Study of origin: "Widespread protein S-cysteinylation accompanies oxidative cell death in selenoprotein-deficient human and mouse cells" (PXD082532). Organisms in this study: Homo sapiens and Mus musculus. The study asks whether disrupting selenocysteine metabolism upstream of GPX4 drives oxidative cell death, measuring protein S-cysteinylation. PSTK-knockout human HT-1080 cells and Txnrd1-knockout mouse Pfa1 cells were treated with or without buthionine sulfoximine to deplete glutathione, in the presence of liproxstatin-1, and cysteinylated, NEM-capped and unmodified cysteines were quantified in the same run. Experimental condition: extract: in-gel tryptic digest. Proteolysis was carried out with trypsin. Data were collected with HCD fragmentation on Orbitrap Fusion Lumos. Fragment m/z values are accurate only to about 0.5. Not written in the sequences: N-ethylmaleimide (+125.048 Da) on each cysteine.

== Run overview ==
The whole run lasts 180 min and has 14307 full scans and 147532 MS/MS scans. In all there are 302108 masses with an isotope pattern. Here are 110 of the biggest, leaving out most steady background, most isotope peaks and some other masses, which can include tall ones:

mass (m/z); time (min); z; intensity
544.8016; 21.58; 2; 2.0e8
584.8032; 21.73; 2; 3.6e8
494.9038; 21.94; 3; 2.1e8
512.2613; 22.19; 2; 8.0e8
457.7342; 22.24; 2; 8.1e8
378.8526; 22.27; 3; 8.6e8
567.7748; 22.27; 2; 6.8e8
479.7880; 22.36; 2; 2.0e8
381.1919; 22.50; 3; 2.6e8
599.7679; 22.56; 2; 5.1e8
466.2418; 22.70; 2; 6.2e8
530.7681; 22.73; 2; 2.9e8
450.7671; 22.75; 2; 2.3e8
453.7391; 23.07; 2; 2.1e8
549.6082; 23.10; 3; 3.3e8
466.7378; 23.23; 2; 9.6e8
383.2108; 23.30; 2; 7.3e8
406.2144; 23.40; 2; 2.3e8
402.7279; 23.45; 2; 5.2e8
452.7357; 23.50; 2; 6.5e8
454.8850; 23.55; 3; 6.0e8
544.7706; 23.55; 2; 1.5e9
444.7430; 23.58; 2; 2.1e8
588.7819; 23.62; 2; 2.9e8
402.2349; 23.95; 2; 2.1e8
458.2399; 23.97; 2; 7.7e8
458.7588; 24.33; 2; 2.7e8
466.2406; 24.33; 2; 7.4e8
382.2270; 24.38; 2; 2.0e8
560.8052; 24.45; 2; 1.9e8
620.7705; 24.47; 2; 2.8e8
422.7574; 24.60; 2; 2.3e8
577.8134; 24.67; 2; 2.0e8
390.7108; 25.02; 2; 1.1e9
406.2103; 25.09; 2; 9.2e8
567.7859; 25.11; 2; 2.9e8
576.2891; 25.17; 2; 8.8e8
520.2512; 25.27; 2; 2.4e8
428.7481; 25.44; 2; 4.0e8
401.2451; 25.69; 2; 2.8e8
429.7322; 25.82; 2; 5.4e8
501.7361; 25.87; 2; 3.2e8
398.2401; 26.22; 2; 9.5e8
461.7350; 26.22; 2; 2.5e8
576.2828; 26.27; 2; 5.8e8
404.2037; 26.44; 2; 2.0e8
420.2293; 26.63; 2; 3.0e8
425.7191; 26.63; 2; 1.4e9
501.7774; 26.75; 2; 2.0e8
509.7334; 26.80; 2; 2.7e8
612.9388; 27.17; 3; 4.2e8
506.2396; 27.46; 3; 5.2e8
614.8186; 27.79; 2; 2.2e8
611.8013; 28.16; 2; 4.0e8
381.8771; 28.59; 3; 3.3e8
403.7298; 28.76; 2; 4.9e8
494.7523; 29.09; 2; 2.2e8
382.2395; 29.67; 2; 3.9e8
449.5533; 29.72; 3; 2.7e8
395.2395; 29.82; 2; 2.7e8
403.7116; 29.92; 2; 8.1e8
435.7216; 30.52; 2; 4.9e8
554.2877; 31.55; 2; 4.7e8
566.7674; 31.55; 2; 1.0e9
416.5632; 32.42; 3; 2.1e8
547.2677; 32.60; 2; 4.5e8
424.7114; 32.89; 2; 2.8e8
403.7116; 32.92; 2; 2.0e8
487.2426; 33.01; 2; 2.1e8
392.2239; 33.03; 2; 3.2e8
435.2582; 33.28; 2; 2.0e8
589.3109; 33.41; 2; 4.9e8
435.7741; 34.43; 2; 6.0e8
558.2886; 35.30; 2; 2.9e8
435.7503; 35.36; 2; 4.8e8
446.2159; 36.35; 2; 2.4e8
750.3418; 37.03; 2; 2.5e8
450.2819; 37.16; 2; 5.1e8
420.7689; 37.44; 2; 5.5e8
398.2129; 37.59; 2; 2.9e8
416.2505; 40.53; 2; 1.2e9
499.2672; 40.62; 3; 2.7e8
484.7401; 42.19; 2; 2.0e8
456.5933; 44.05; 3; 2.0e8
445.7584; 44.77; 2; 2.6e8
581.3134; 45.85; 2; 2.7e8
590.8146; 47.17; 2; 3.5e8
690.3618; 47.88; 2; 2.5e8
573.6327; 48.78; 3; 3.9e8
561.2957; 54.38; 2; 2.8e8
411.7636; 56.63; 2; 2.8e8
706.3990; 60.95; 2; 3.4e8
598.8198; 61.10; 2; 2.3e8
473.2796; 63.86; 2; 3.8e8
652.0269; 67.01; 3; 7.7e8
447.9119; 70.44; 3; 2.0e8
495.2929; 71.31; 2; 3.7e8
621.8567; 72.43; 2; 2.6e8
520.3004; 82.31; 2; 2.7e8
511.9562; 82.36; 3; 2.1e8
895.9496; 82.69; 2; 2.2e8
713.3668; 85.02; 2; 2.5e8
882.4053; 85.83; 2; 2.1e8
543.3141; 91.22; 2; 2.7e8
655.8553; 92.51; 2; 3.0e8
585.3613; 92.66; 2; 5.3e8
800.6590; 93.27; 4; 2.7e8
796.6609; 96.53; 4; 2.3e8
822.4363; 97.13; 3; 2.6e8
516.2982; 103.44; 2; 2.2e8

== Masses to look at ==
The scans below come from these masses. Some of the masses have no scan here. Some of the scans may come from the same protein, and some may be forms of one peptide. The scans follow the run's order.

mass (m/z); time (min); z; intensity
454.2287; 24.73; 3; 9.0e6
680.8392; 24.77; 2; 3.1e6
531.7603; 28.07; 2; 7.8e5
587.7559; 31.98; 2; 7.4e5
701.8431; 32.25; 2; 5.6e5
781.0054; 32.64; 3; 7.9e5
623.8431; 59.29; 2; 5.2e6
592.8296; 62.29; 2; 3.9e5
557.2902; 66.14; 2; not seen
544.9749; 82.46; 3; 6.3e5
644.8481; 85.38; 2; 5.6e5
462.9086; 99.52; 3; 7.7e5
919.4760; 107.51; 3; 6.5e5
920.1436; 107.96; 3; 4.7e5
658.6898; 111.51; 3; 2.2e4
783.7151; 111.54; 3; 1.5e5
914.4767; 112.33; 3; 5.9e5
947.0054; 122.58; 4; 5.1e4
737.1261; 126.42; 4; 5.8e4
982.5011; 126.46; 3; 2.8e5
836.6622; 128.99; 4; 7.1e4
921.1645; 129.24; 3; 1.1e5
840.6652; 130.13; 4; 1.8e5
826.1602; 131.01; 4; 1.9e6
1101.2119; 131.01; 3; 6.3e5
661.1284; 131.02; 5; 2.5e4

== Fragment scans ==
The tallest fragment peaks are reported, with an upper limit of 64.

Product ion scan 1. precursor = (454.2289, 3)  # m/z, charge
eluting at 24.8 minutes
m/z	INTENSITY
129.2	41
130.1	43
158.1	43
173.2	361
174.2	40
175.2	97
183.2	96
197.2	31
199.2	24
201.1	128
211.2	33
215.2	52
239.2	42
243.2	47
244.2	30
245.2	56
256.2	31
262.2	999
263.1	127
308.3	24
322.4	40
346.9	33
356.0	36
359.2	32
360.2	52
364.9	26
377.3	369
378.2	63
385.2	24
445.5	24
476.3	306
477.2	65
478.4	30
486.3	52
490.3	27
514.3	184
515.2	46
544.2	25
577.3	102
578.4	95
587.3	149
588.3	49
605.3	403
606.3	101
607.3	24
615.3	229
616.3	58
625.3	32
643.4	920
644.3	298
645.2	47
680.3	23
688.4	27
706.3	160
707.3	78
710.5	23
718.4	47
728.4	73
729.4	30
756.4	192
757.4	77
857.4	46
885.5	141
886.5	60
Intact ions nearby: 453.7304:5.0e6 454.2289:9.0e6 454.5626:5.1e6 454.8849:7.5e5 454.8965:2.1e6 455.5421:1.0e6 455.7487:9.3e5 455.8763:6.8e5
Labelled peaks: 175.2 (y1); 262.2 (y2); 377.3 (y3); 476.3 (y4); 605.3 (y5); 718.4 (y6); 256.2 (b2); 385.2 (b3); 514.3 (b4); 643.4 (b5); 756.4 (b6); 885.5 (b7); 158.1 (y1-NH3); 245.2 (y2-NH3); 359.2 (y3-H2O); 587.3 (y5-H2O); 625.3 (b5-H2O); 615.3 (a5); 378.2 (y3 isotope); 477.2 (y4 isotope); 515.2 (b4 isotope); 606.3 (y5 isotope); 644.3 (b5 isotope); 757.4 (b6 isotope); 886.5 (b7 isotope)
Candidate peptides:
#1 VREEEIEVDSR	almost certain

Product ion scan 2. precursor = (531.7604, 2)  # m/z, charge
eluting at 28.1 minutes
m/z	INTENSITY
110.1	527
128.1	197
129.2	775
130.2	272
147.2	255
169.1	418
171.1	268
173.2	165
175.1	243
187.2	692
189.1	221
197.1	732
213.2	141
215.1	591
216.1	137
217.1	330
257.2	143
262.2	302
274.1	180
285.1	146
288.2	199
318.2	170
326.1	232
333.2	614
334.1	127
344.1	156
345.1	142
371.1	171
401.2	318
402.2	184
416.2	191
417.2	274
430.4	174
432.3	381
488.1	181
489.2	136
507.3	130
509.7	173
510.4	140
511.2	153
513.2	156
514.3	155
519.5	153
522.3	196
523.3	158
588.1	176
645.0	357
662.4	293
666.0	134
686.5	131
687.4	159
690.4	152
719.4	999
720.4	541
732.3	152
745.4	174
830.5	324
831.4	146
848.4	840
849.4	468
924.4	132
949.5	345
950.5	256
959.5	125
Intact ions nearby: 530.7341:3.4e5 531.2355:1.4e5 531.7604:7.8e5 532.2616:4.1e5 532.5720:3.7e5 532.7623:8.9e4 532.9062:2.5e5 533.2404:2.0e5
Labelled peaks: 147.2 (y1); 262.2 (y2); 333.2 (y3); 432.3 (y4); 662.4 (y6); 719.4 (y7); 848.4 (y8); 949.5 (y9); 215.1 (b2); 344.1 (b3); 401.2 (b4); 129.2 (y1-H2O); 197.1 (b2-H2O); 326.1 (b3-H2O); 187.2 (a2); 720.4 (y7 isotope); 849.4 (y8 isotope); 950.5 (y9 isotope)
Candidate peptides:
#1 (+42.01)-ATEGMVVADK	more likely than not

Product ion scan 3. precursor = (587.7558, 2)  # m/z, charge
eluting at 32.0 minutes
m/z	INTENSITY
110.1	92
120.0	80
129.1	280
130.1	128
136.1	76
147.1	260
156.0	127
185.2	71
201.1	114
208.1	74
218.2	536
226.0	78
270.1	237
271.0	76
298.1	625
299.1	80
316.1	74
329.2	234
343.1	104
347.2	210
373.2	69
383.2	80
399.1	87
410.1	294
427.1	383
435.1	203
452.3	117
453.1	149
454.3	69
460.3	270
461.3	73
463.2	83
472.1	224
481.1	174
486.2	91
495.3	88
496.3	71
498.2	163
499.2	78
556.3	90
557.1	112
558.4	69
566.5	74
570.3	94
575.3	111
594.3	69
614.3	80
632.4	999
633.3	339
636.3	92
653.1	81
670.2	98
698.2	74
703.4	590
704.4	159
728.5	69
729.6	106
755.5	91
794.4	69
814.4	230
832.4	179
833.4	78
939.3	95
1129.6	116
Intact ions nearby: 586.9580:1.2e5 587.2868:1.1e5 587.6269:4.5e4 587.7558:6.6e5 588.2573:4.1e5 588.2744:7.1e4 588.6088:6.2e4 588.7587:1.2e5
Labelled peaks: 147.1 (y1); 218.2 (y2); 347.2 (y3); 460.3 (y4); 575.3 (y5); 632.4 (y6); 703.4 (y7); 832.4 (y8); 343.1 (b2); 472.1 (b3); 129.1 (y1-H2O); 329.2 (y3-H2O); 614.3 (y6-H2O); 698.2 (b6-NH3); 939.3 (b8-H2O); 201.1 (a1); 461.3 (y4 isotope); 633.3 (y6 isotope); 704.4 (y7 isotope); 833.4 (y8 isotope)
Candidate peptides:
#1 CNEAGDIEAK	almost certain

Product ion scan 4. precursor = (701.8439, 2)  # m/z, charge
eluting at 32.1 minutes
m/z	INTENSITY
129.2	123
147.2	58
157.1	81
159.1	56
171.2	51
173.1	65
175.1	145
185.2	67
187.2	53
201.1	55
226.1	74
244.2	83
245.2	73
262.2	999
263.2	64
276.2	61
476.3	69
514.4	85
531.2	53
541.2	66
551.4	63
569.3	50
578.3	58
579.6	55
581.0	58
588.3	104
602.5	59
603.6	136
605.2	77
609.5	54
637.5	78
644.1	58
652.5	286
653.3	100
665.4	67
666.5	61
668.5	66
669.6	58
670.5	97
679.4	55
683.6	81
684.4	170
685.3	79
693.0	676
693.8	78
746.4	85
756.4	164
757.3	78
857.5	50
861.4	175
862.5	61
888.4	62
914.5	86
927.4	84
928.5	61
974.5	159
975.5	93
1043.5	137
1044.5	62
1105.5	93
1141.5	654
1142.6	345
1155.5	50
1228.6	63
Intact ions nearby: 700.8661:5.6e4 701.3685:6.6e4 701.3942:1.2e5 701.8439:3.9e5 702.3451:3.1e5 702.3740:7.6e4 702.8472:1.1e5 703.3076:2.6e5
Labelled peaks: no ion series assigned
Candidate peptides: unidentified

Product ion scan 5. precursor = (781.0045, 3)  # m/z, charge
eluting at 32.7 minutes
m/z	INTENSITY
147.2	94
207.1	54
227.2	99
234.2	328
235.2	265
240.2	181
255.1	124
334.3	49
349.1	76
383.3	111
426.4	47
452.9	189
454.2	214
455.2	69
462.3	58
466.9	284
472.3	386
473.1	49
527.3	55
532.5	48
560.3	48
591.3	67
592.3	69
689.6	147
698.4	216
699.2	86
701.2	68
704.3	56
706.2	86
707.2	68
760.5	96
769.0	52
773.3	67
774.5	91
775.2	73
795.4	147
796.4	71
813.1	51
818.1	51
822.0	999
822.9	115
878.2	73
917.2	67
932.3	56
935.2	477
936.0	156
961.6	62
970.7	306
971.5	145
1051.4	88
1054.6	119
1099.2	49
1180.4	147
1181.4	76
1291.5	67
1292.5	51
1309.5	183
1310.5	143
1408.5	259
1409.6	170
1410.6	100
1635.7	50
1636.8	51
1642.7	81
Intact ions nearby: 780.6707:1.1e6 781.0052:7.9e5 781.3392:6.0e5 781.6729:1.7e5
Labelled peaks: 147.2 (y1); 234.2 (y2); 349.1 (y3); 462.3 (y4); 706.2 (y6); 1051.4 (y9); 1180.4 (y10); 1309.5 (y11); 1408.5 (y12); 773.3 (y13^2+); 1642.7 (y14); 822.0 (y14^2+); 935.2 (y16^2+); 970.7 (y17^2+); 1099.2 (y19^2+); 796.4 (b7); 1635.7 (b14); 1054.6 (b18^2+); 1291.5 (y11-H2O); 961.6 (y17-H2O^2+); 775.2 (p-H2O^3+); 1181.4 (y10 isotope); 1292.5 (y11-H2O isotope); 1310.5 (y11 isotope); 1409.6 (y12 isotope); 1636.8 (b14 isotope)
Candidate peptides:
#1 (+43.01)-TEKAPEPHVEEDDDDELDSK	more likely than not

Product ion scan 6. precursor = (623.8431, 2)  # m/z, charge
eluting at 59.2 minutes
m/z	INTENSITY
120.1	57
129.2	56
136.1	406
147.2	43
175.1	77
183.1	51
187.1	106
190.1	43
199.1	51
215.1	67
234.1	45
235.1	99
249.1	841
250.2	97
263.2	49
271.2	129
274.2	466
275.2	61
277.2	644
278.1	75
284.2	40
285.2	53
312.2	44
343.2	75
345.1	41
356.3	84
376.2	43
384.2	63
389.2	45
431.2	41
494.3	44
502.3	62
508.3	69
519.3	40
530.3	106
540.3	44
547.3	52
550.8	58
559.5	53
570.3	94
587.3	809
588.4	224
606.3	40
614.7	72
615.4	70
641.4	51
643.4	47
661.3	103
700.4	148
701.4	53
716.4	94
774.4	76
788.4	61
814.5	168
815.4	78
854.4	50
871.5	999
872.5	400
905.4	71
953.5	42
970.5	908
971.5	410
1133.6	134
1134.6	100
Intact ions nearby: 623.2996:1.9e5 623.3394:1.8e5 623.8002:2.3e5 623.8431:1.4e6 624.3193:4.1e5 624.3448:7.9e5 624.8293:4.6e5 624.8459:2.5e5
Labelled peaks: 175.1 (y1); 274.2 (y2); 389.2 (y3); 587.3 (y5); 700.4 (y6); 814.5 (y7); 871.5 (y8); 970.5 (y9); 1133.6 (y10); 277.2 (b2); 376.2 (b3); 547.3 (b5); 570.3 (y5-NH3); 854.4 (y8-NH3); 953.5 (y9-NH3); 530.3 (b5-NH3); 643.4 (b6-NH3); 249.1 (a2); 519.3 (a5); 136.1 (Y immonium); 588.4 (y5 isotope); 701.4 (y6 isotope); 815.4 (y7 isotope); 872.5 (y8 isotope); 971.5 (y9 isotope); 1134.6 (y10 isotope)
Candidate peptides:
#1 IYVGNLPTDVR	almost certain

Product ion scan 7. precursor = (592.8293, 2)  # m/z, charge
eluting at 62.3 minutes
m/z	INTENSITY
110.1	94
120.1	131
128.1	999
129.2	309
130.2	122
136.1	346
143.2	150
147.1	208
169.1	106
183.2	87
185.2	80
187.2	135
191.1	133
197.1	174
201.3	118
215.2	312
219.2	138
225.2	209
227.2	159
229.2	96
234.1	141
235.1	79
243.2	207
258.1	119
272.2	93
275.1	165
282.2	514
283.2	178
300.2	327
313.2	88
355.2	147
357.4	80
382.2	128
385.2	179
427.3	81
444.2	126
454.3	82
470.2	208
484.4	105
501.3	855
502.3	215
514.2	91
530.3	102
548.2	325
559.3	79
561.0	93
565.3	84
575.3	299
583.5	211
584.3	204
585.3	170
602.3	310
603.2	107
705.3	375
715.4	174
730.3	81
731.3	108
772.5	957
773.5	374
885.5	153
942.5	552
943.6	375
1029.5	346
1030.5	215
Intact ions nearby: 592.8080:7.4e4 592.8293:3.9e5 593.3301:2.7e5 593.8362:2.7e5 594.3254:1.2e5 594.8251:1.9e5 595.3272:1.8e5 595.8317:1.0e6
Labelled peaks: 147.1 (y1); 275.1 (y2); 501.3 (y4); 602.3 (y5); 715.4 (y6); 772.5 (y7); 885.5 (y8); 942.5 (y9); 1029.5 (y10); 243.2 (b2); 300.2 (b3); 470.2 (b5); 583.5 (b6); 258.1 (y2-NH3); 225.2 (b2-H2O); 282.2 (b3-H2O); 565.3 (b6-H2O); 128.1 (a1); 215.2 (a2); 272.2 (a3); 385.2 (a4); 502.3 (y4 isotope); 603.2 (y5 isotope); 773.5 (y7 isotope); 943.6 (y9 isotope); 1030.5 (y10 isotope)
Candidate peptides:
#1 (+42.01)-ISGLGLTPEQK	more likely than not

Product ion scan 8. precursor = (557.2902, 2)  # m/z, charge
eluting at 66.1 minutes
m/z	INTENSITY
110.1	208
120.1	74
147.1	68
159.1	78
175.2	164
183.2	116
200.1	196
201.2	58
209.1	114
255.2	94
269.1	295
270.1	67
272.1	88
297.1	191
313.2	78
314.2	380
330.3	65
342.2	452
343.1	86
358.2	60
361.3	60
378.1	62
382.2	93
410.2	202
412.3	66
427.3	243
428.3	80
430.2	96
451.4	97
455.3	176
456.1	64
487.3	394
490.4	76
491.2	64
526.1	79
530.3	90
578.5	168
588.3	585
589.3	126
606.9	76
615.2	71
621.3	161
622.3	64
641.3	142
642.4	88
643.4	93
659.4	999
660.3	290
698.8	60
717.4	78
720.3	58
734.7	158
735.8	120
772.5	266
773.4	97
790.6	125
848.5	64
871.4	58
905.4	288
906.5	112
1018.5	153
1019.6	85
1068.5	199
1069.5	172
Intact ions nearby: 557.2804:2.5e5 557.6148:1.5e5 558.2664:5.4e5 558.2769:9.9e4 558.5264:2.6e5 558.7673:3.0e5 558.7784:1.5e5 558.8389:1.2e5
Labelled peaks: 175.2 (y1); 272.1 (y2); 430.2 (y4); 487.3 (y5); 588.3 (y6); 659.4 (y7); 330.3 (y7^2+); 772.5 (y8); 342.2 (b2); 455.3 (b3); 255.2 (y2-NH3); 412.3 (y4-H2O); 314.2 (a2); 427.3 (a3); 456.1 (b3 isotope); 589.3 (y6 isotope); 660.3 (y7 isotope); 773.4 (y8 isotope)
Candidate peptides:
#1 CLIATGGTPR	almost certain

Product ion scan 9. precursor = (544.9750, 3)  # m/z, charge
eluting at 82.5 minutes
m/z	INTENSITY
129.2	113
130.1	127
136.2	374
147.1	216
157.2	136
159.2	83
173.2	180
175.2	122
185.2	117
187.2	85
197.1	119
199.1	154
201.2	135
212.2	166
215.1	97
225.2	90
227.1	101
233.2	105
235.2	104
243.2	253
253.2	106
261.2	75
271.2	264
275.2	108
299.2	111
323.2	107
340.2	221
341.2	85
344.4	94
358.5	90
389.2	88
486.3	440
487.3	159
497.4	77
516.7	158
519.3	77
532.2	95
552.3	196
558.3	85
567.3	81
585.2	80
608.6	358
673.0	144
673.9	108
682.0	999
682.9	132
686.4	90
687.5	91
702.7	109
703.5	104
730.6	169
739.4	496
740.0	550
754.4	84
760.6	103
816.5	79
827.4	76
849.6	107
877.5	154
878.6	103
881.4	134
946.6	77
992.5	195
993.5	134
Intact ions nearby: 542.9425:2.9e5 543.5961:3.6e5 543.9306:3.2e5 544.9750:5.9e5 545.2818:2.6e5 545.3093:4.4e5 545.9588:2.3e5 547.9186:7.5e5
Labelled peaks: 147.1 (y1); 275.2 (y2); 389.2 (y3); 486.3 (y4); 585.2 (y5); 686.4 (y6); 849.6 (y7); 946.6 (y8); 608.6 (y10^2+); 682.0 (y11^2+); 739.4 (y12^2+); 271.2 (b2); 687.5 (b5); 130.1 (y1-NH3); 567.3 (y5-H2O); 253.2 (b2-H2O); 243.2 (a2); 136.2 (Y immonium); 487.3 (y4 isotope)
Candidate peptides:
#1 (+42.01)-LDFLRPYTVPNKK	highly likely

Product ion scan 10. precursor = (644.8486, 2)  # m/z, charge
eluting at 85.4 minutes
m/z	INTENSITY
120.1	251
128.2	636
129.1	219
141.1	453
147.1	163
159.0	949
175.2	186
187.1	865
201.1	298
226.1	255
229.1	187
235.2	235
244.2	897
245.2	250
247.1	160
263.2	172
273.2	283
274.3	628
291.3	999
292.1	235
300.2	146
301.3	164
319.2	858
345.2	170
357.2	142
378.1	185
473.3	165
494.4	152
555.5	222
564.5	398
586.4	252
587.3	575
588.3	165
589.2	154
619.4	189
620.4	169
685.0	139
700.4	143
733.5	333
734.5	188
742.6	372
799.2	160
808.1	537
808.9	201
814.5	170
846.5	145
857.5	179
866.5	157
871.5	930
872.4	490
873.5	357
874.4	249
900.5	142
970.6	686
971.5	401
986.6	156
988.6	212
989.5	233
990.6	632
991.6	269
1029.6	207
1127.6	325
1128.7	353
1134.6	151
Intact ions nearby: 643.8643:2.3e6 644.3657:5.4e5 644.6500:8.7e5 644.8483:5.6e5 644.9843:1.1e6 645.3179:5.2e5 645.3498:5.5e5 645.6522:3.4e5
Relative to scan 6, the neutral mass is about 42.01 Da heavier. Recurring here: that scan's y1, y2, y5, y6, y7, y8 and y9. Moved by the same mass: that scan's b2 to 319.2.
Labelled peaks: 175.2 (y1); 274.3 (y2); 587.3 (y5); 700.4 (y6); 814.5 (y7); 871.5 (y8); 970.6 (y9); 319.2 (b2); 900.5 (b8); 473.3 (y4-NH3); 301.3 (b2-H2O); 128.2 (a1); 291.3 (a2); 588.3 (y5 isotope); 872.4 (y8 isotope); 971.5 (y9 isotope)
Candidate peptides:
#1 (+42.01)-IYVGNLPTDVR	about even

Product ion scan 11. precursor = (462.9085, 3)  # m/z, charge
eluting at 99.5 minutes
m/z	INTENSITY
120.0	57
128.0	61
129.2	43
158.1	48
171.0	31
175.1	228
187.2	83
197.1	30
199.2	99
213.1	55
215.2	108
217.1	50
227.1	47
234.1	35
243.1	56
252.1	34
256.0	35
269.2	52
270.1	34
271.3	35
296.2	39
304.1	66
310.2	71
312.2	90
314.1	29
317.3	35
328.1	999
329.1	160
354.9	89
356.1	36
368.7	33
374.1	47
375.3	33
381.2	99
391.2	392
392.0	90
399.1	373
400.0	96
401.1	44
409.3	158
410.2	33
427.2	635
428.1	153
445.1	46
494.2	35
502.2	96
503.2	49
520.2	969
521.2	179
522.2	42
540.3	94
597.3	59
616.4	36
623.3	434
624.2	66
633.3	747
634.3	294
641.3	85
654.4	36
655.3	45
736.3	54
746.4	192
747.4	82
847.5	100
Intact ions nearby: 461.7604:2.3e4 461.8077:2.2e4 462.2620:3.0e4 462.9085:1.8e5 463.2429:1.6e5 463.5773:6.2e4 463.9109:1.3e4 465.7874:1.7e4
Labelled peaks: 175.1 (y1); 304.1 (y2); 391.2 (y3); 520.2 (y4); 633.3 (y5); 746.4 (y6); 847.5 (y7); 213.1 (b2); 328.1 (b3); 427.2 (b4); 540.3 (b5); 641.3 (b6); 158.1 (y1-NH3); 502.2 (y4-H2O); 310.2 (b3-H2O); 409.3 (b4-H2O); 623.3 (b6-H2O); 312.2 (b6-H2O^2+); 128.0 (a1); 392.0 (y3 isotope); 410.2 (b4-H2O isotope); 428.1 (b4 isotope); 521.2 (y4 isotope); 624.2 (b6-H2O isotope); 634.3 (y5 isotope); 747.4 (y6 isotope)
Candidate peptides:
#1 (+26.02)-EGDVLTLLESER	more likely than not

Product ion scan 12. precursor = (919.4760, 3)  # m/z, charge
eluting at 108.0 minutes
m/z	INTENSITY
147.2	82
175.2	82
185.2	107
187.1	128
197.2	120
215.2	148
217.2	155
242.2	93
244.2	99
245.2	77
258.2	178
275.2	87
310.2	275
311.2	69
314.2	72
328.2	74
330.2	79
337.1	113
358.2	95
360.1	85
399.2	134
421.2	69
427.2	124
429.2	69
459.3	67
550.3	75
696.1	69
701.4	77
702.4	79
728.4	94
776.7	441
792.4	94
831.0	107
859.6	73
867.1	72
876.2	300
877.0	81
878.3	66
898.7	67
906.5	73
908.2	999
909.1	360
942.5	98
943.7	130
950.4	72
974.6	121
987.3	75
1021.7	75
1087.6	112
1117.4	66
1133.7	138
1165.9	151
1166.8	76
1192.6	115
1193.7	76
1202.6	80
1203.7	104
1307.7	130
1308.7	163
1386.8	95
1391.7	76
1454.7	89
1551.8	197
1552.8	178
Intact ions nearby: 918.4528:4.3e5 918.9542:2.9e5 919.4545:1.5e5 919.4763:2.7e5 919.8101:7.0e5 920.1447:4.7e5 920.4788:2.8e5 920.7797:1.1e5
Labelled peaks: 147.2 (y1); 275.2 (y2); 459.3 (y4); 701.4 (y6); 974.6 (y9); 1087.6 (y10); 1202.6 (y11); 831.0 (y15^2+); 859.6 (y16^2+); 908.2 (y17^2+); 943.7 (y18^2+); 987.3 (y19^2+); 1165.9 (y21^2+); 215.2 (b2); 328.2 (b3); 427.2 (b4); 258.2 (y2-NH3); 197.2 (b2-H2O); 310.2 (b3-H2O); 1021.7 (b9-H2O); 187.1 (a2); 399.2 (a4); 876.2 (y24-H2O^3+ or y24-NH3^3+); 942.5 (b8 or b17^2+)
Candidate peptides:
#1 LTLVCESAPGPITM(+15.99)DLTGDLEALKK	almost certain

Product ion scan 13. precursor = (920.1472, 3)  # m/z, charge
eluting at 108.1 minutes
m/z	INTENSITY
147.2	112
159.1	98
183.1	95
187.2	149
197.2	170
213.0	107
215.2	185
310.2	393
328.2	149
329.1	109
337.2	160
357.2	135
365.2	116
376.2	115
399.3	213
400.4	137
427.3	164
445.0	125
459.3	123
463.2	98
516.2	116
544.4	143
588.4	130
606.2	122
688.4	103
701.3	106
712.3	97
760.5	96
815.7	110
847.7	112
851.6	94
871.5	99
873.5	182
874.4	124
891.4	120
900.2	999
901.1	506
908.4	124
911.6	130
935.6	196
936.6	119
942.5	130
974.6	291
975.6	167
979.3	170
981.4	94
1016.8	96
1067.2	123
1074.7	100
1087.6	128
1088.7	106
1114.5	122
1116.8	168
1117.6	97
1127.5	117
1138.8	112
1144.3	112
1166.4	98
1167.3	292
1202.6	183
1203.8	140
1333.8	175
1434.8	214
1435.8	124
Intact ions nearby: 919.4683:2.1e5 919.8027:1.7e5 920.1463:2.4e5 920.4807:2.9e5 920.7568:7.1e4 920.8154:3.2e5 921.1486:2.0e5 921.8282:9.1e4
Labelled peaks: 147.2 (y1); 459.3 (y4); 588.4 (y5); 873.5 (y8); 974.6 (y9); 1087.6 (y10); 544.4 (y10^2+); 1202.6 (y11); 1333.8 (y12); 1434.8 (y13); 851.6 (y16^2+); 215.2 (b2); 328.2 (b3); 427.3 (b4); 871.5 (b7); 942.5 (b8); 712.3 (b13^2+); 197.2 (b2-H2O); 310.2 (b3-H2O); 187.2 (a2); 399.3 (a4); 701.3 (y6 or y20^3+); 874.4 (y8 isotope); 975.6 (y9 isotope); 1088.7 (y10 isotope); 1203.8 (y11 isotope); 1435.8 (y13 isotope)
Candidate peptides:
#1 LTLVCESAP(+15.99)GPITMDLTGDLEALKK with an M+2 precursor	about even
#2 LTLVCESAPGPITM(+15.99)DLTGDLEALKK with an M+2 precursor	about even
The site of the modification is ambiguous.

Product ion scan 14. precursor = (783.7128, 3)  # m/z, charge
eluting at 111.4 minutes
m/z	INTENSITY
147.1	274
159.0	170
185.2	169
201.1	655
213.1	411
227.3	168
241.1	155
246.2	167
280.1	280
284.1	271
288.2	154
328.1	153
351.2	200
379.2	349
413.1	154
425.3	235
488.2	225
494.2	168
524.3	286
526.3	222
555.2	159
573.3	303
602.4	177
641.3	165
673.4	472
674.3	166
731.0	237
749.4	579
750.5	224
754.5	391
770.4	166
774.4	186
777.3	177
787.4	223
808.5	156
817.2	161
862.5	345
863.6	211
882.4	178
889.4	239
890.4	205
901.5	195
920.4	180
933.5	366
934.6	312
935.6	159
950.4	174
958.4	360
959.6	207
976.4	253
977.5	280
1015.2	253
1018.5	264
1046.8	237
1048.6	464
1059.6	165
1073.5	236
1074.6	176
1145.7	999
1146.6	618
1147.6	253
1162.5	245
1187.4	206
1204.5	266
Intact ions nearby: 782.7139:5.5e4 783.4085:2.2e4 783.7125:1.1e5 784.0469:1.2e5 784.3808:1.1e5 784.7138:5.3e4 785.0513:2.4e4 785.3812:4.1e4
Labelled peaks: 147.1 (y1); 246.2 (y2); 488.2 (y4); 602.4 (y5); 749.4 (y6); 862.5 (y7); 933.5 (y8); 1048.6 (y9); 1145.7 (y10); 573.3 (y10^2+); 731.0 (y12^2+); 280.1 (b3); 379.2 (b4); 526.3 (b5); 673.4 (b6); 774.4 (b7); 889.4 (b8); 976.4 (b9); 1204.5 (b10); 958.4 (b9-H2O); 351.2 (a4); 674.3 (b6 isotope); 750.5 (y6 isotope); 863.6 (y7 isotope); 959.6 (b9-H2O isotope); 1146.6 (y10 isotope)
Candidate peptides:
#1 AAHVFFTDSCPDALFNELVK	almost certain

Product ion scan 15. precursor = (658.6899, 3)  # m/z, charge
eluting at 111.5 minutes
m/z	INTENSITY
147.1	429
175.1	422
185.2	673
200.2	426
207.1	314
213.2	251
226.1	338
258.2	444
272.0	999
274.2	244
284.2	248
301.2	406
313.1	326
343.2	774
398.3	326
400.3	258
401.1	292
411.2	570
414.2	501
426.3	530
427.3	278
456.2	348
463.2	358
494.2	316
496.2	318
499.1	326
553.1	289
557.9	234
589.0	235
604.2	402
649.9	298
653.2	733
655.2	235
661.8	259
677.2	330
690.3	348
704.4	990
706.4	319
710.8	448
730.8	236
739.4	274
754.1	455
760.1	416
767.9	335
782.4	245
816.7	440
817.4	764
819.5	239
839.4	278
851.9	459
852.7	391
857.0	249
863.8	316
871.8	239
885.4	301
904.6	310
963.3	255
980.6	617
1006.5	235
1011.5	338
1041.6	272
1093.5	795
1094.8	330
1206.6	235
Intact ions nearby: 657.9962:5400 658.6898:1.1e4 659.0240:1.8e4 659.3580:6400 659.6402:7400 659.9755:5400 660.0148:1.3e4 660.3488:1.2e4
Labelled peaks: 147.1 (y1); 496.2 (y4); 980.6 (y8); 1093.5 (y9); 1206.6 (y10); 604.2 (y10^2+); 760.1 (y13^2+); 816.7 (y14^2+); 851.9 (y15^2+); 272.0 (b2); 343.2 (b3); 456.2 (b4); 553.1 (b10-H2O^2+)
Candidate peptides:
#1 (+42.01)-DNALLAQLIQDKLDAYK	highly likely

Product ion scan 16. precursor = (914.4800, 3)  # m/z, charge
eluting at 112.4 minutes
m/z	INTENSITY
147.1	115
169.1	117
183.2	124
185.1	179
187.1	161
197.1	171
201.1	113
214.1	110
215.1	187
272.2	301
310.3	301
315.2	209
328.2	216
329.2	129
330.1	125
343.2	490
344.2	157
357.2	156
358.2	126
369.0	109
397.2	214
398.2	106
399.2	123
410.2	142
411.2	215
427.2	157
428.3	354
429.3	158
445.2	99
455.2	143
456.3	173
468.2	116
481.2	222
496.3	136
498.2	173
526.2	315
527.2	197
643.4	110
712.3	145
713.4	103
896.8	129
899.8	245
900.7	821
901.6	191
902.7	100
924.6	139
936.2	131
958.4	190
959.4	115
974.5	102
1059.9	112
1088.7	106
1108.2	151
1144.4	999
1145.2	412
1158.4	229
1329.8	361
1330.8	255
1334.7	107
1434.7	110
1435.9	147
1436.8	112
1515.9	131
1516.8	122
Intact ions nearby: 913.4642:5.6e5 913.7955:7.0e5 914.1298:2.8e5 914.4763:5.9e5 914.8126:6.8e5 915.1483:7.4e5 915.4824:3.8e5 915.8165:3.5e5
Labelled peaks: 147.1 (y1); 974.5 (y9); 1434.7 (y13); 899.8 (y17^2+); 215.1 (b2); 328.2 (b3); 427.2 (b4); 197.1 (b2-H2O); 310.3 (b3-H2O); 187.1 (a2)
Candidate peptides:
#1 LTLVCESAPGPITMDLTGDLEALKK with an M+1 precursor	highly likely

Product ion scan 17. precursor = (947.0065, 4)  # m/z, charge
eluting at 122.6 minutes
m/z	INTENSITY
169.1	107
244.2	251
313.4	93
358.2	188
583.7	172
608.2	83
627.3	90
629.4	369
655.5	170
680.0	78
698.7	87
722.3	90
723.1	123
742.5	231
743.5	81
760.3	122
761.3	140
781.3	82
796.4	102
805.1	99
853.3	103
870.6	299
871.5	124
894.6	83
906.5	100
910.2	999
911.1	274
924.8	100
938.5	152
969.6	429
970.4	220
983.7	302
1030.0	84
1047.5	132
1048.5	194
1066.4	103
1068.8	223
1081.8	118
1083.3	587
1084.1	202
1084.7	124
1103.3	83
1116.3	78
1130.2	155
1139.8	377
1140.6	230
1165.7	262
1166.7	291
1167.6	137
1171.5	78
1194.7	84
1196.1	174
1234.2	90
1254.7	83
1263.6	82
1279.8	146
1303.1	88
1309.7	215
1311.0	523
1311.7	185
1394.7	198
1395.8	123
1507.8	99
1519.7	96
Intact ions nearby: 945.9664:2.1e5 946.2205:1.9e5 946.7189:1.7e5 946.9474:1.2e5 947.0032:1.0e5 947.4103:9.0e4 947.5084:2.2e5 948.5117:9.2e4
Labelled peaks: 244.2 (y2); 358.2 (y3); 629.4 (y6); 742.5 (y7); 870.6 (y8); 969.6 (y9); 1068.8 (y10); 1165.7 (y11); 1279.8 (y12); 1394.7 (y13); 1507.8 (y14); 1194.7 (b11); 1309.7 (b12); 655.5 (b12^2+); 761.3 (b14^2+); 805.1 (b15^2+); 853.3 (b16^2+); 910.2 (b17^2+); 983.7 (b18^2+); 1047.5 (b19^2+); 1083.3 (b20^2+); 1139.8 (b21^2+); 760.3 (b21^3+); 1196.1 (b22^2+); 1311.0 (b24^2+); 1166.7 (a11); 743.5 (y7 isotope); 871.5 (y8 isotope); 970.4 (y9 isotope); 1395.8 (y13 isotope)
Candidate peptides:
#1 KPSPEELDKGIDPDSPLFQAILDNPVVQLGLTNPK	almost certain

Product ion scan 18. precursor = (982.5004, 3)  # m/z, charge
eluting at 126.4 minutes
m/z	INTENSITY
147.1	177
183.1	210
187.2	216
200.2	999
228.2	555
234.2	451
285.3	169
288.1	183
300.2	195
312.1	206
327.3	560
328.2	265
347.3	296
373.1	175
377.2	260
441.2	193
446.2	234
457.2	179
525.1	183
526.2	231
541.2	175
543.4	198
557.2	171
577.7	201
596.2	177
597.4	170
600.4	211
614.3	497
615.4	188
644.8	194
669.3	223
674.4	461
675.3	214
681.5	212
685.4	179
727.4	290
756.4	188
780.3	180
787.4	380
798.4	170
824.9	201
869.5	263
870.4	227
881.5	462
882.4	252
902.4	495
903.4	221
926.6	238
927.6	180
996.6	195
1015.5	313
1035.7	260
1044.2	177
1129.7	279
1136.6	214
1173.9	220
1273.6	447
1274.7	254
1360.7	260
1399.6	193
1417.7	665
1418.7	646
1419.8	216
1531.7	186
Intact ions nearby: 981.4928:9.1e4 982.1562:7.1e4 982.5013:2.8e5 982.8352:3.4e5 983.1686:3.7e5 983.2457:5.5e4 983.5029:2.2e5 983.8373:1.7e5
Labelled peaks: 147.1 (y1); 234.2 (y2); 347.3 (y3); 446.2 (y4); 674.4 (y5); 787.4 (y6); 902.4 (y7); 1015.5 (y8); 1129.7 (y9); 1273.6 (y11); 1360.7 (y12); 1417.7 (y13); 228.2 (b2); 327.3 (b3); 543.4 (b5); 614.3 (b6); 727.4 (b7); 798.4 (b8); 869.5 (b9); 926.6 (b10); 1136.6 (b23^2+); 526.2 (b5-NH3); 596.2 (b6-H2O); 200.2 (a2); 615.4 (b6 isotope); 675.3 (y5 isotope); 903.4 (y7 isotope); 927.6 (b10 isotope); 1274.7 (y11 isotope); 1418.7 (y13 isotope)
Candidate peptides:
#1 NLVSEAIAAGIFNDLGSGSNIDLCVISK	almost certain

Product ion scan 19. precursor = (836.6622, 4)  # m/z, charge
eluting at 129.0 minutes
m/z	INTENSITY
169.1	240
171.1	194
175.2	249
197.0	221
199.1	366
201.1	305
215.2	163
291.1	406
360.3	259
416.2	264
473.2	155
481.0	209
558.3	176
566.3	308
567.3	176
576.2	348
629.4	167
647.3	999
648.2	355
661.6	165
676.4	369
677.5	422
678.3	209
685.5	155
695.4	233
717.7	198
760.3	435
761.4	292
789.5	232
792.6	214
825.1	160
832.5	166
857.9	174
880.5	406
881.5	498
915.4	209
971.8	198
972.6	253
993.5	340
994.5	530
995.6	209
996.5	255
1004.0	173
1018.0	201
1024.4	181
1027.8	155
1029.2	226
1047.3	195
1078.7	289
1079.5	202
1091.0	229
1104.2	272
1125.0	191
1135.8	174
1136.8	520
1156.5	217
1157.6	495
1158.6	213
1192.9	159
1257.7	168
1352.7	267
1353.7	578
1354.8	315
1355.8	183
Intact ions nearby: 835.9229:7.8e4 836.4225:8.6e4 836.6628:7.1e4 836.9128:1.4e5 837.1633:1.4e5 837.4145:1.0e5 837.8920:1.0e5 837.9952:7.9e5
Labelled peaks: 175.2 (y1); 201.1 (y3^2+); 676.4 (y5); 789.5 (y6); 792.6 (y13^2+); 971.8 (y16^2+); 1078.7 (y18^2+); 1192.9 (y20^2+); 199.1 (b2); 576.2 (b5); 647.3 (b6); 760.3 (b7); 558.3 (b5-H2O); 171.1 (a2); 648.2 (b6 isotope)
Candidate peptides:
#1 (+26.02)-TAFDDAIAELDTLNEDSYKDSTLIM(+15.99)QLLR	more likely than not

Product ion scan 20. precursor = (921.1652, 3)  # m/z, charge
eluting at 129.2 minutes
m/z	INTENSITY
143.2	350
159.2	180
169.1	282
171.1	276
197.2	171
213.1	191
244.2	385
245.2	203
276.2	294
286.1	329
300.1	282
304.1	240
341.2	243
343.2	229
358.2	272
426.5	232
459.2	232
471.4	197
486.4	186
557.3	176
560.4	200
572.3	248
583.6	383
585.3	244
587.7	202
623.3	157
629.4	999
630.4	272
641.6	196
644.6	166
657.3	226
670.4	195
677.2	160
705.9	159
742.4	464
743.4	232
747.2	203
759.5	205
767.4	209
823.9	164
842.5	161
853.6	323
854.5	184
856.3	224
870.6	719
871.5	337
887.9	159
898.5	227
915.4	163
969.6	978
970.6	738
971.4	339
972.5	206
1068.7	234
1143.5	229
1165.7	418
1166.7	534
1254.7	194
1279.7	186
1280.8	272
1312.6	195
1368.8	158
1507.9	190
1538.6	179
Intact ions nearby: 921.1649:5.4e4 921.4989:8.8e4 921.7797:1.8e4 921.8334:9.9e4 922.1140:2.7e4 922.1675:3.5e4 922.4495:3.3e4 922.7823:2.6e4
Relative to scan 17, this peptide measures about 1023.52 Da lighter. Recurring here: that scan's y6, y7, y8, y9, y10, y11, y12 and y14. Shifted by that mass: scan 17's b11 to 171.1 (b2 here), b12 to 286.1 (b3 here).
Labelled peaks: 244.2 (y2); 358.2 (y3); 459.2 (y4); 572.3 (y5); 629.4 (y6); 742.4 (y7); 870.6 (y8); 969.6 (y9); 1068.7 (y10); 1165.7 (y11); 583.6 (y11^2+); 1279.7 (y12); 1507.9 (y14); 171.1 (b2); 286.1 (b3); 585.3 (b6); 1254.7 (b12); 341.2 (y3-NH3); 143.2 (a2); 557.3 (a6); 767.4 (a8); 915.4 (p-H2O^3+); 630.4 (y6 isotope); 743.4 (y7 isotope); 871.5 (y8 isotope); 970.6 (y9 isotope)
Candidate peptides:
#1 GIDPDSPLFQAILDNPVVQLGLTNPK	almost certain

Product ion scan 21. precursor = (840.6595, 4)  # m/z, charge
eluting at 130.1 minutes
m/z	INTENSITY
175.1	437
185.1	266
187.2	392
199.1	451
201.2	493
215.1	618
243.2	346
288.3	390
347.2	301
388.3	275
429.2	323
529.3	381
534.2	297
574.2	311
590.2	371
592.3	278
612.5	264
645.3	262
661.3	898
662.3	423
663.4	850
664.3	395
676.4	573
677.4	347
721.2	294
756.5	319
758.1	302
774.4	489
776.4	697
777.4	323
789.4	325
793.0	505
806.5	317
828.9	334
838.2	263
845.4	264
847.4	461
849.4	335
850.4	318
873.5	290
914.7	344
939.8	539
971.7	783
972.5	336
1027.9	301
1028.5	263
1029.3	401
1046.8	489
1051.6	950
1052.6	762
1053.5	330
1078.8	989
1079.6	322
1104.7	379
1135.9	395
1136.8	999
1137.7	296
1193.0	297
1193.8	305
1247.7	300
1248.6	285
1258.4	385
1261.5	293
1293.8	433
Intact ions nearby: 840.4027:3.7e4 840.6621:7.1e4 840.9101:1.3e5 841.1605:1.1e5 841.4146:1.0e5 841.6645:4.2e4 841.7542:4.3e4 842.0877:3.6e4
Labelled peaks: 175.1 (y1); 288.3 (y2); 529.3 (y4); 676.4 (y5); 789.4 (y6); 914.7 (y15^2+); 971.7 (y16^2+); 1027.9 (y17^2+); 1078.8 (y18^2+); 1193.0 (y20^2+); 215.1 (b2); 592.3 (b5); 663.4 (b6); 776.4 (b7); 847.4 (b8); 645.3 (b6-H2O); 187.2 (a2); 1135.9 (b20^2+ or y19^2+); 664.3 (b6 isotope); 777.4 (b7 isotope)
Candidate peptides:
#1 (+42.01)-TAFDDAIAELDTLNEDSYKDSTLIM(+15.99)QLLR	more likely than not

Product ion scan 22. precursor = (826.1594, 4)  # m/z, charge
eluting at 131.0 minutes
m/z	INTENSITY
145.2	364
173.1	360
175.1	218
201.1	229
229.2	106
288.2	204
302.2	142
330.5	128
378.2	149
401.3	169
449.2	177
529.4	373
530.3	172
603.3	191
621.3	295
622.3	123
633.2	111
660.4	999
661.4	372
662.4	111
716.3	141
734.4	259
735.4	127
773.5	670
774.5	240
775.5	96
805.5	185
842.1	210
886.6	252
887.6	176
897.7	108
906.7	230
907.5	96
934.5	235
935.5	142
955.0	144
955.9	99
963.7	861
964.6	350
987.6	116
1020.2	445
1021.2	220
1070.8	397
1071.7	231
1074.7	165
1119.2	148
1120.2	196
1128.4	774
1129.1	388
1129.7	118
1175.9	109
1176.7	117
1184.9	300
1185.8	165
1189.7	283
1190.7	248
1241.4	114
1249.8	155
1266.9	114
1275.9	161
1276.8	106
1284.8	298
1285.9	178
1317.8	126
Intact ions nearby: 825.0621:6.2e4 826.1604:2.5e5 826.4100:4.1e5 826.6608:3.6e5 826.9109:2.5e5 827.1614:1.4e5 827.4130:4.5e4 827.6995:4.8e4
Labelled peaks: 175.1 (y1); 288.2 (y2); 401.3 (y3); 201.1 (y3^2+); 529.4 (y4); 660.4 (y5); 773.5 (y6); 886.6 (y7); 987.6 (y8); 1074.7 (y9); 1189.7 (y10); 1317.8 (y11); 842.1 (y14^2+); 906.7 (y15^2+); 963.7 (y16^2+); 1020.2 (y17^2+); 1070.8 (y18^2+); 1128.4 (y19^2+); 1184.9 (y20^2+); 1284.8 (y22^2+); 173.1 (b2); 621.3 (b6); 734.4 (b7); 805.5 (b8); 934.5 (b9); 1119.2 (y19-H2O^2+); 302.2 (b3-H2O); 603.3 (b6-H2O); 716.3 (b7-H2O); 145.2 (a2); 530.3 (y4 isotope); 622.3 (b6 isotope); 661.4 (y5 isotope); 735.4 (b7 isotope); 774.5 (y6 isotope); 887.6 (y7 isotope); 935.5 (b9 isotope); 1190.7 (y10 isotope)
Candidate peptides:
#1 TAFDDAIAELDTLNEDSYKDSTLIMQLLR	almost certain

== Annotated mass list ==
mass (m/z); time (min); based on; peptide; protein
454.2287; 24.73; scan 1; VREEEIEVDSR; NOLC1
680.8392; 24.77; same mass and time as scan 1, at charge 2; VREEEIEVDSR; NOLC1
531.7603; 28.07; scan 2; (+42.01)-ATEGMVVADK (uncertain); PSMB7, if the peptide is right
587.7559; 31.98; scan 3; CNEAGDIEAK; FRG1
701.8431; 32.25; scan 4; unassigned; -
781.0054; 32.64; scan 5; (+43.01)-TEKAPEPHVEEDDDDELDSK (uncertain); ARHGDIB, if the peptide is right
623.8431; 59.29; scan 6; IYVGNLPTDVR; SRSF9
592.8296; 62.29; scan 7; (+42.01)-ISGLGLTPEQK (uncertain); AIFM1, if the peptide is right
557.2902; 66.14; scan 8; CLIATGGTPR; AIFM1
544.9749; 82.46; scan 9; (+42.01)-LDFLRPYTVPNKK; PSMB7
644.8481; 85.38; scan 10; (+42.01)-IYVGNLPTDVR (uncertain); SRSF9, if the peptide is right
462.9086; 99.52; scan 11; (+26.02)-EGDVLTLLESER (uncertain); RPS28, if the peptide is right
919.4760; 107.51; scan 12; LTLVCESAPGPITM(+15.99)DLTGDLEALKK; ARHGDIB
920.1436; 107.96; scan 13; LTLVCESAP(+15.99)GPITMDLTGDLEALKK with an M+2 precursor (site uncertain); ARHGDIB
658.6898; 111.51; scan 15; (+42.01)-DNALLAQLIQDKLDAYK; STXBP1
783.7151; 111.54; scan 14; AAHVFFTDSCPDALFNELVK; STXBP1
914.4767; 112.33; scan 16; LTLVCESAPGPITMDLTGDLEALKK with an M+1 precursor; ARHGDIB
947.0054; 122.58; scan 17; KPSPEELDKGIDPDSPLFQAILDNPVVQLGLTNPK; UBAC1
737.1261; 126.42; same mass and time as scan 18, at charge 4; NLVSEAIAAGIFNDLGSGSNIDLCVISK; PSMB7
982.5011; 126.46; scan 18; NLVSEAIAAGIFNDLGSGSNIDLCVISK; PSMB7
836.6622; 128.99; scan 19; (+26.02)-TAFDDAIAELDTLNEDSYKDSTLIM(+15.99)QLLR (uncertain); YWHAG, if the peptide is right
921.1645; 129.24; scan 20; GIDPDSPLFQAILDNPVVQLGLTNPK; UBAC1
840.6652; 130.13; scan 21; (+42.01)-TAFDDAIAELDTLNEDSYKDSTLIM(+15.99)QLLR (uncertain); YWHAG, if the peptide is right
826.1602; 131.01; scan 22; TAFDDAIAELDTLNEDSYKDSTLIMQLLR; YWHAG
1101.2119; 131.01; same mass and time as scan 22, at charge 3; TAFDDAIAELDTLNEDSYKDSTLIMQLLR; YWHAG
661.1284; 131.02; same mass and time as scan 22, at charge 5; TAFDDAIAELDTLNEDSYKDSTLIMQLLR; YWHAG

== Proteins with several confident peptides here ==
- Scans 9 and 18: 2 peptides of Proteasome subunit beta type-7 (PSMB7, Q99436, Homo sapiens). These scans cover residues 196-223 and 226-238 of its 277 residues. Scan 2 may belong here too.
- Scans 14 and 15: 2 peptides of Syntaxin-binding protein 1 (STXBP1, P61764, Homo sapiens). These scans cover residues 101-120 and 197-213 of its 594 residues.
- Scans 17 and 20: 2 peptides of Ubiquitin-associated domain-containing protein 1 (UBAC1, Q9BSL1, Homo sapiens). These scans cover residues 330-364 of its 405 residues.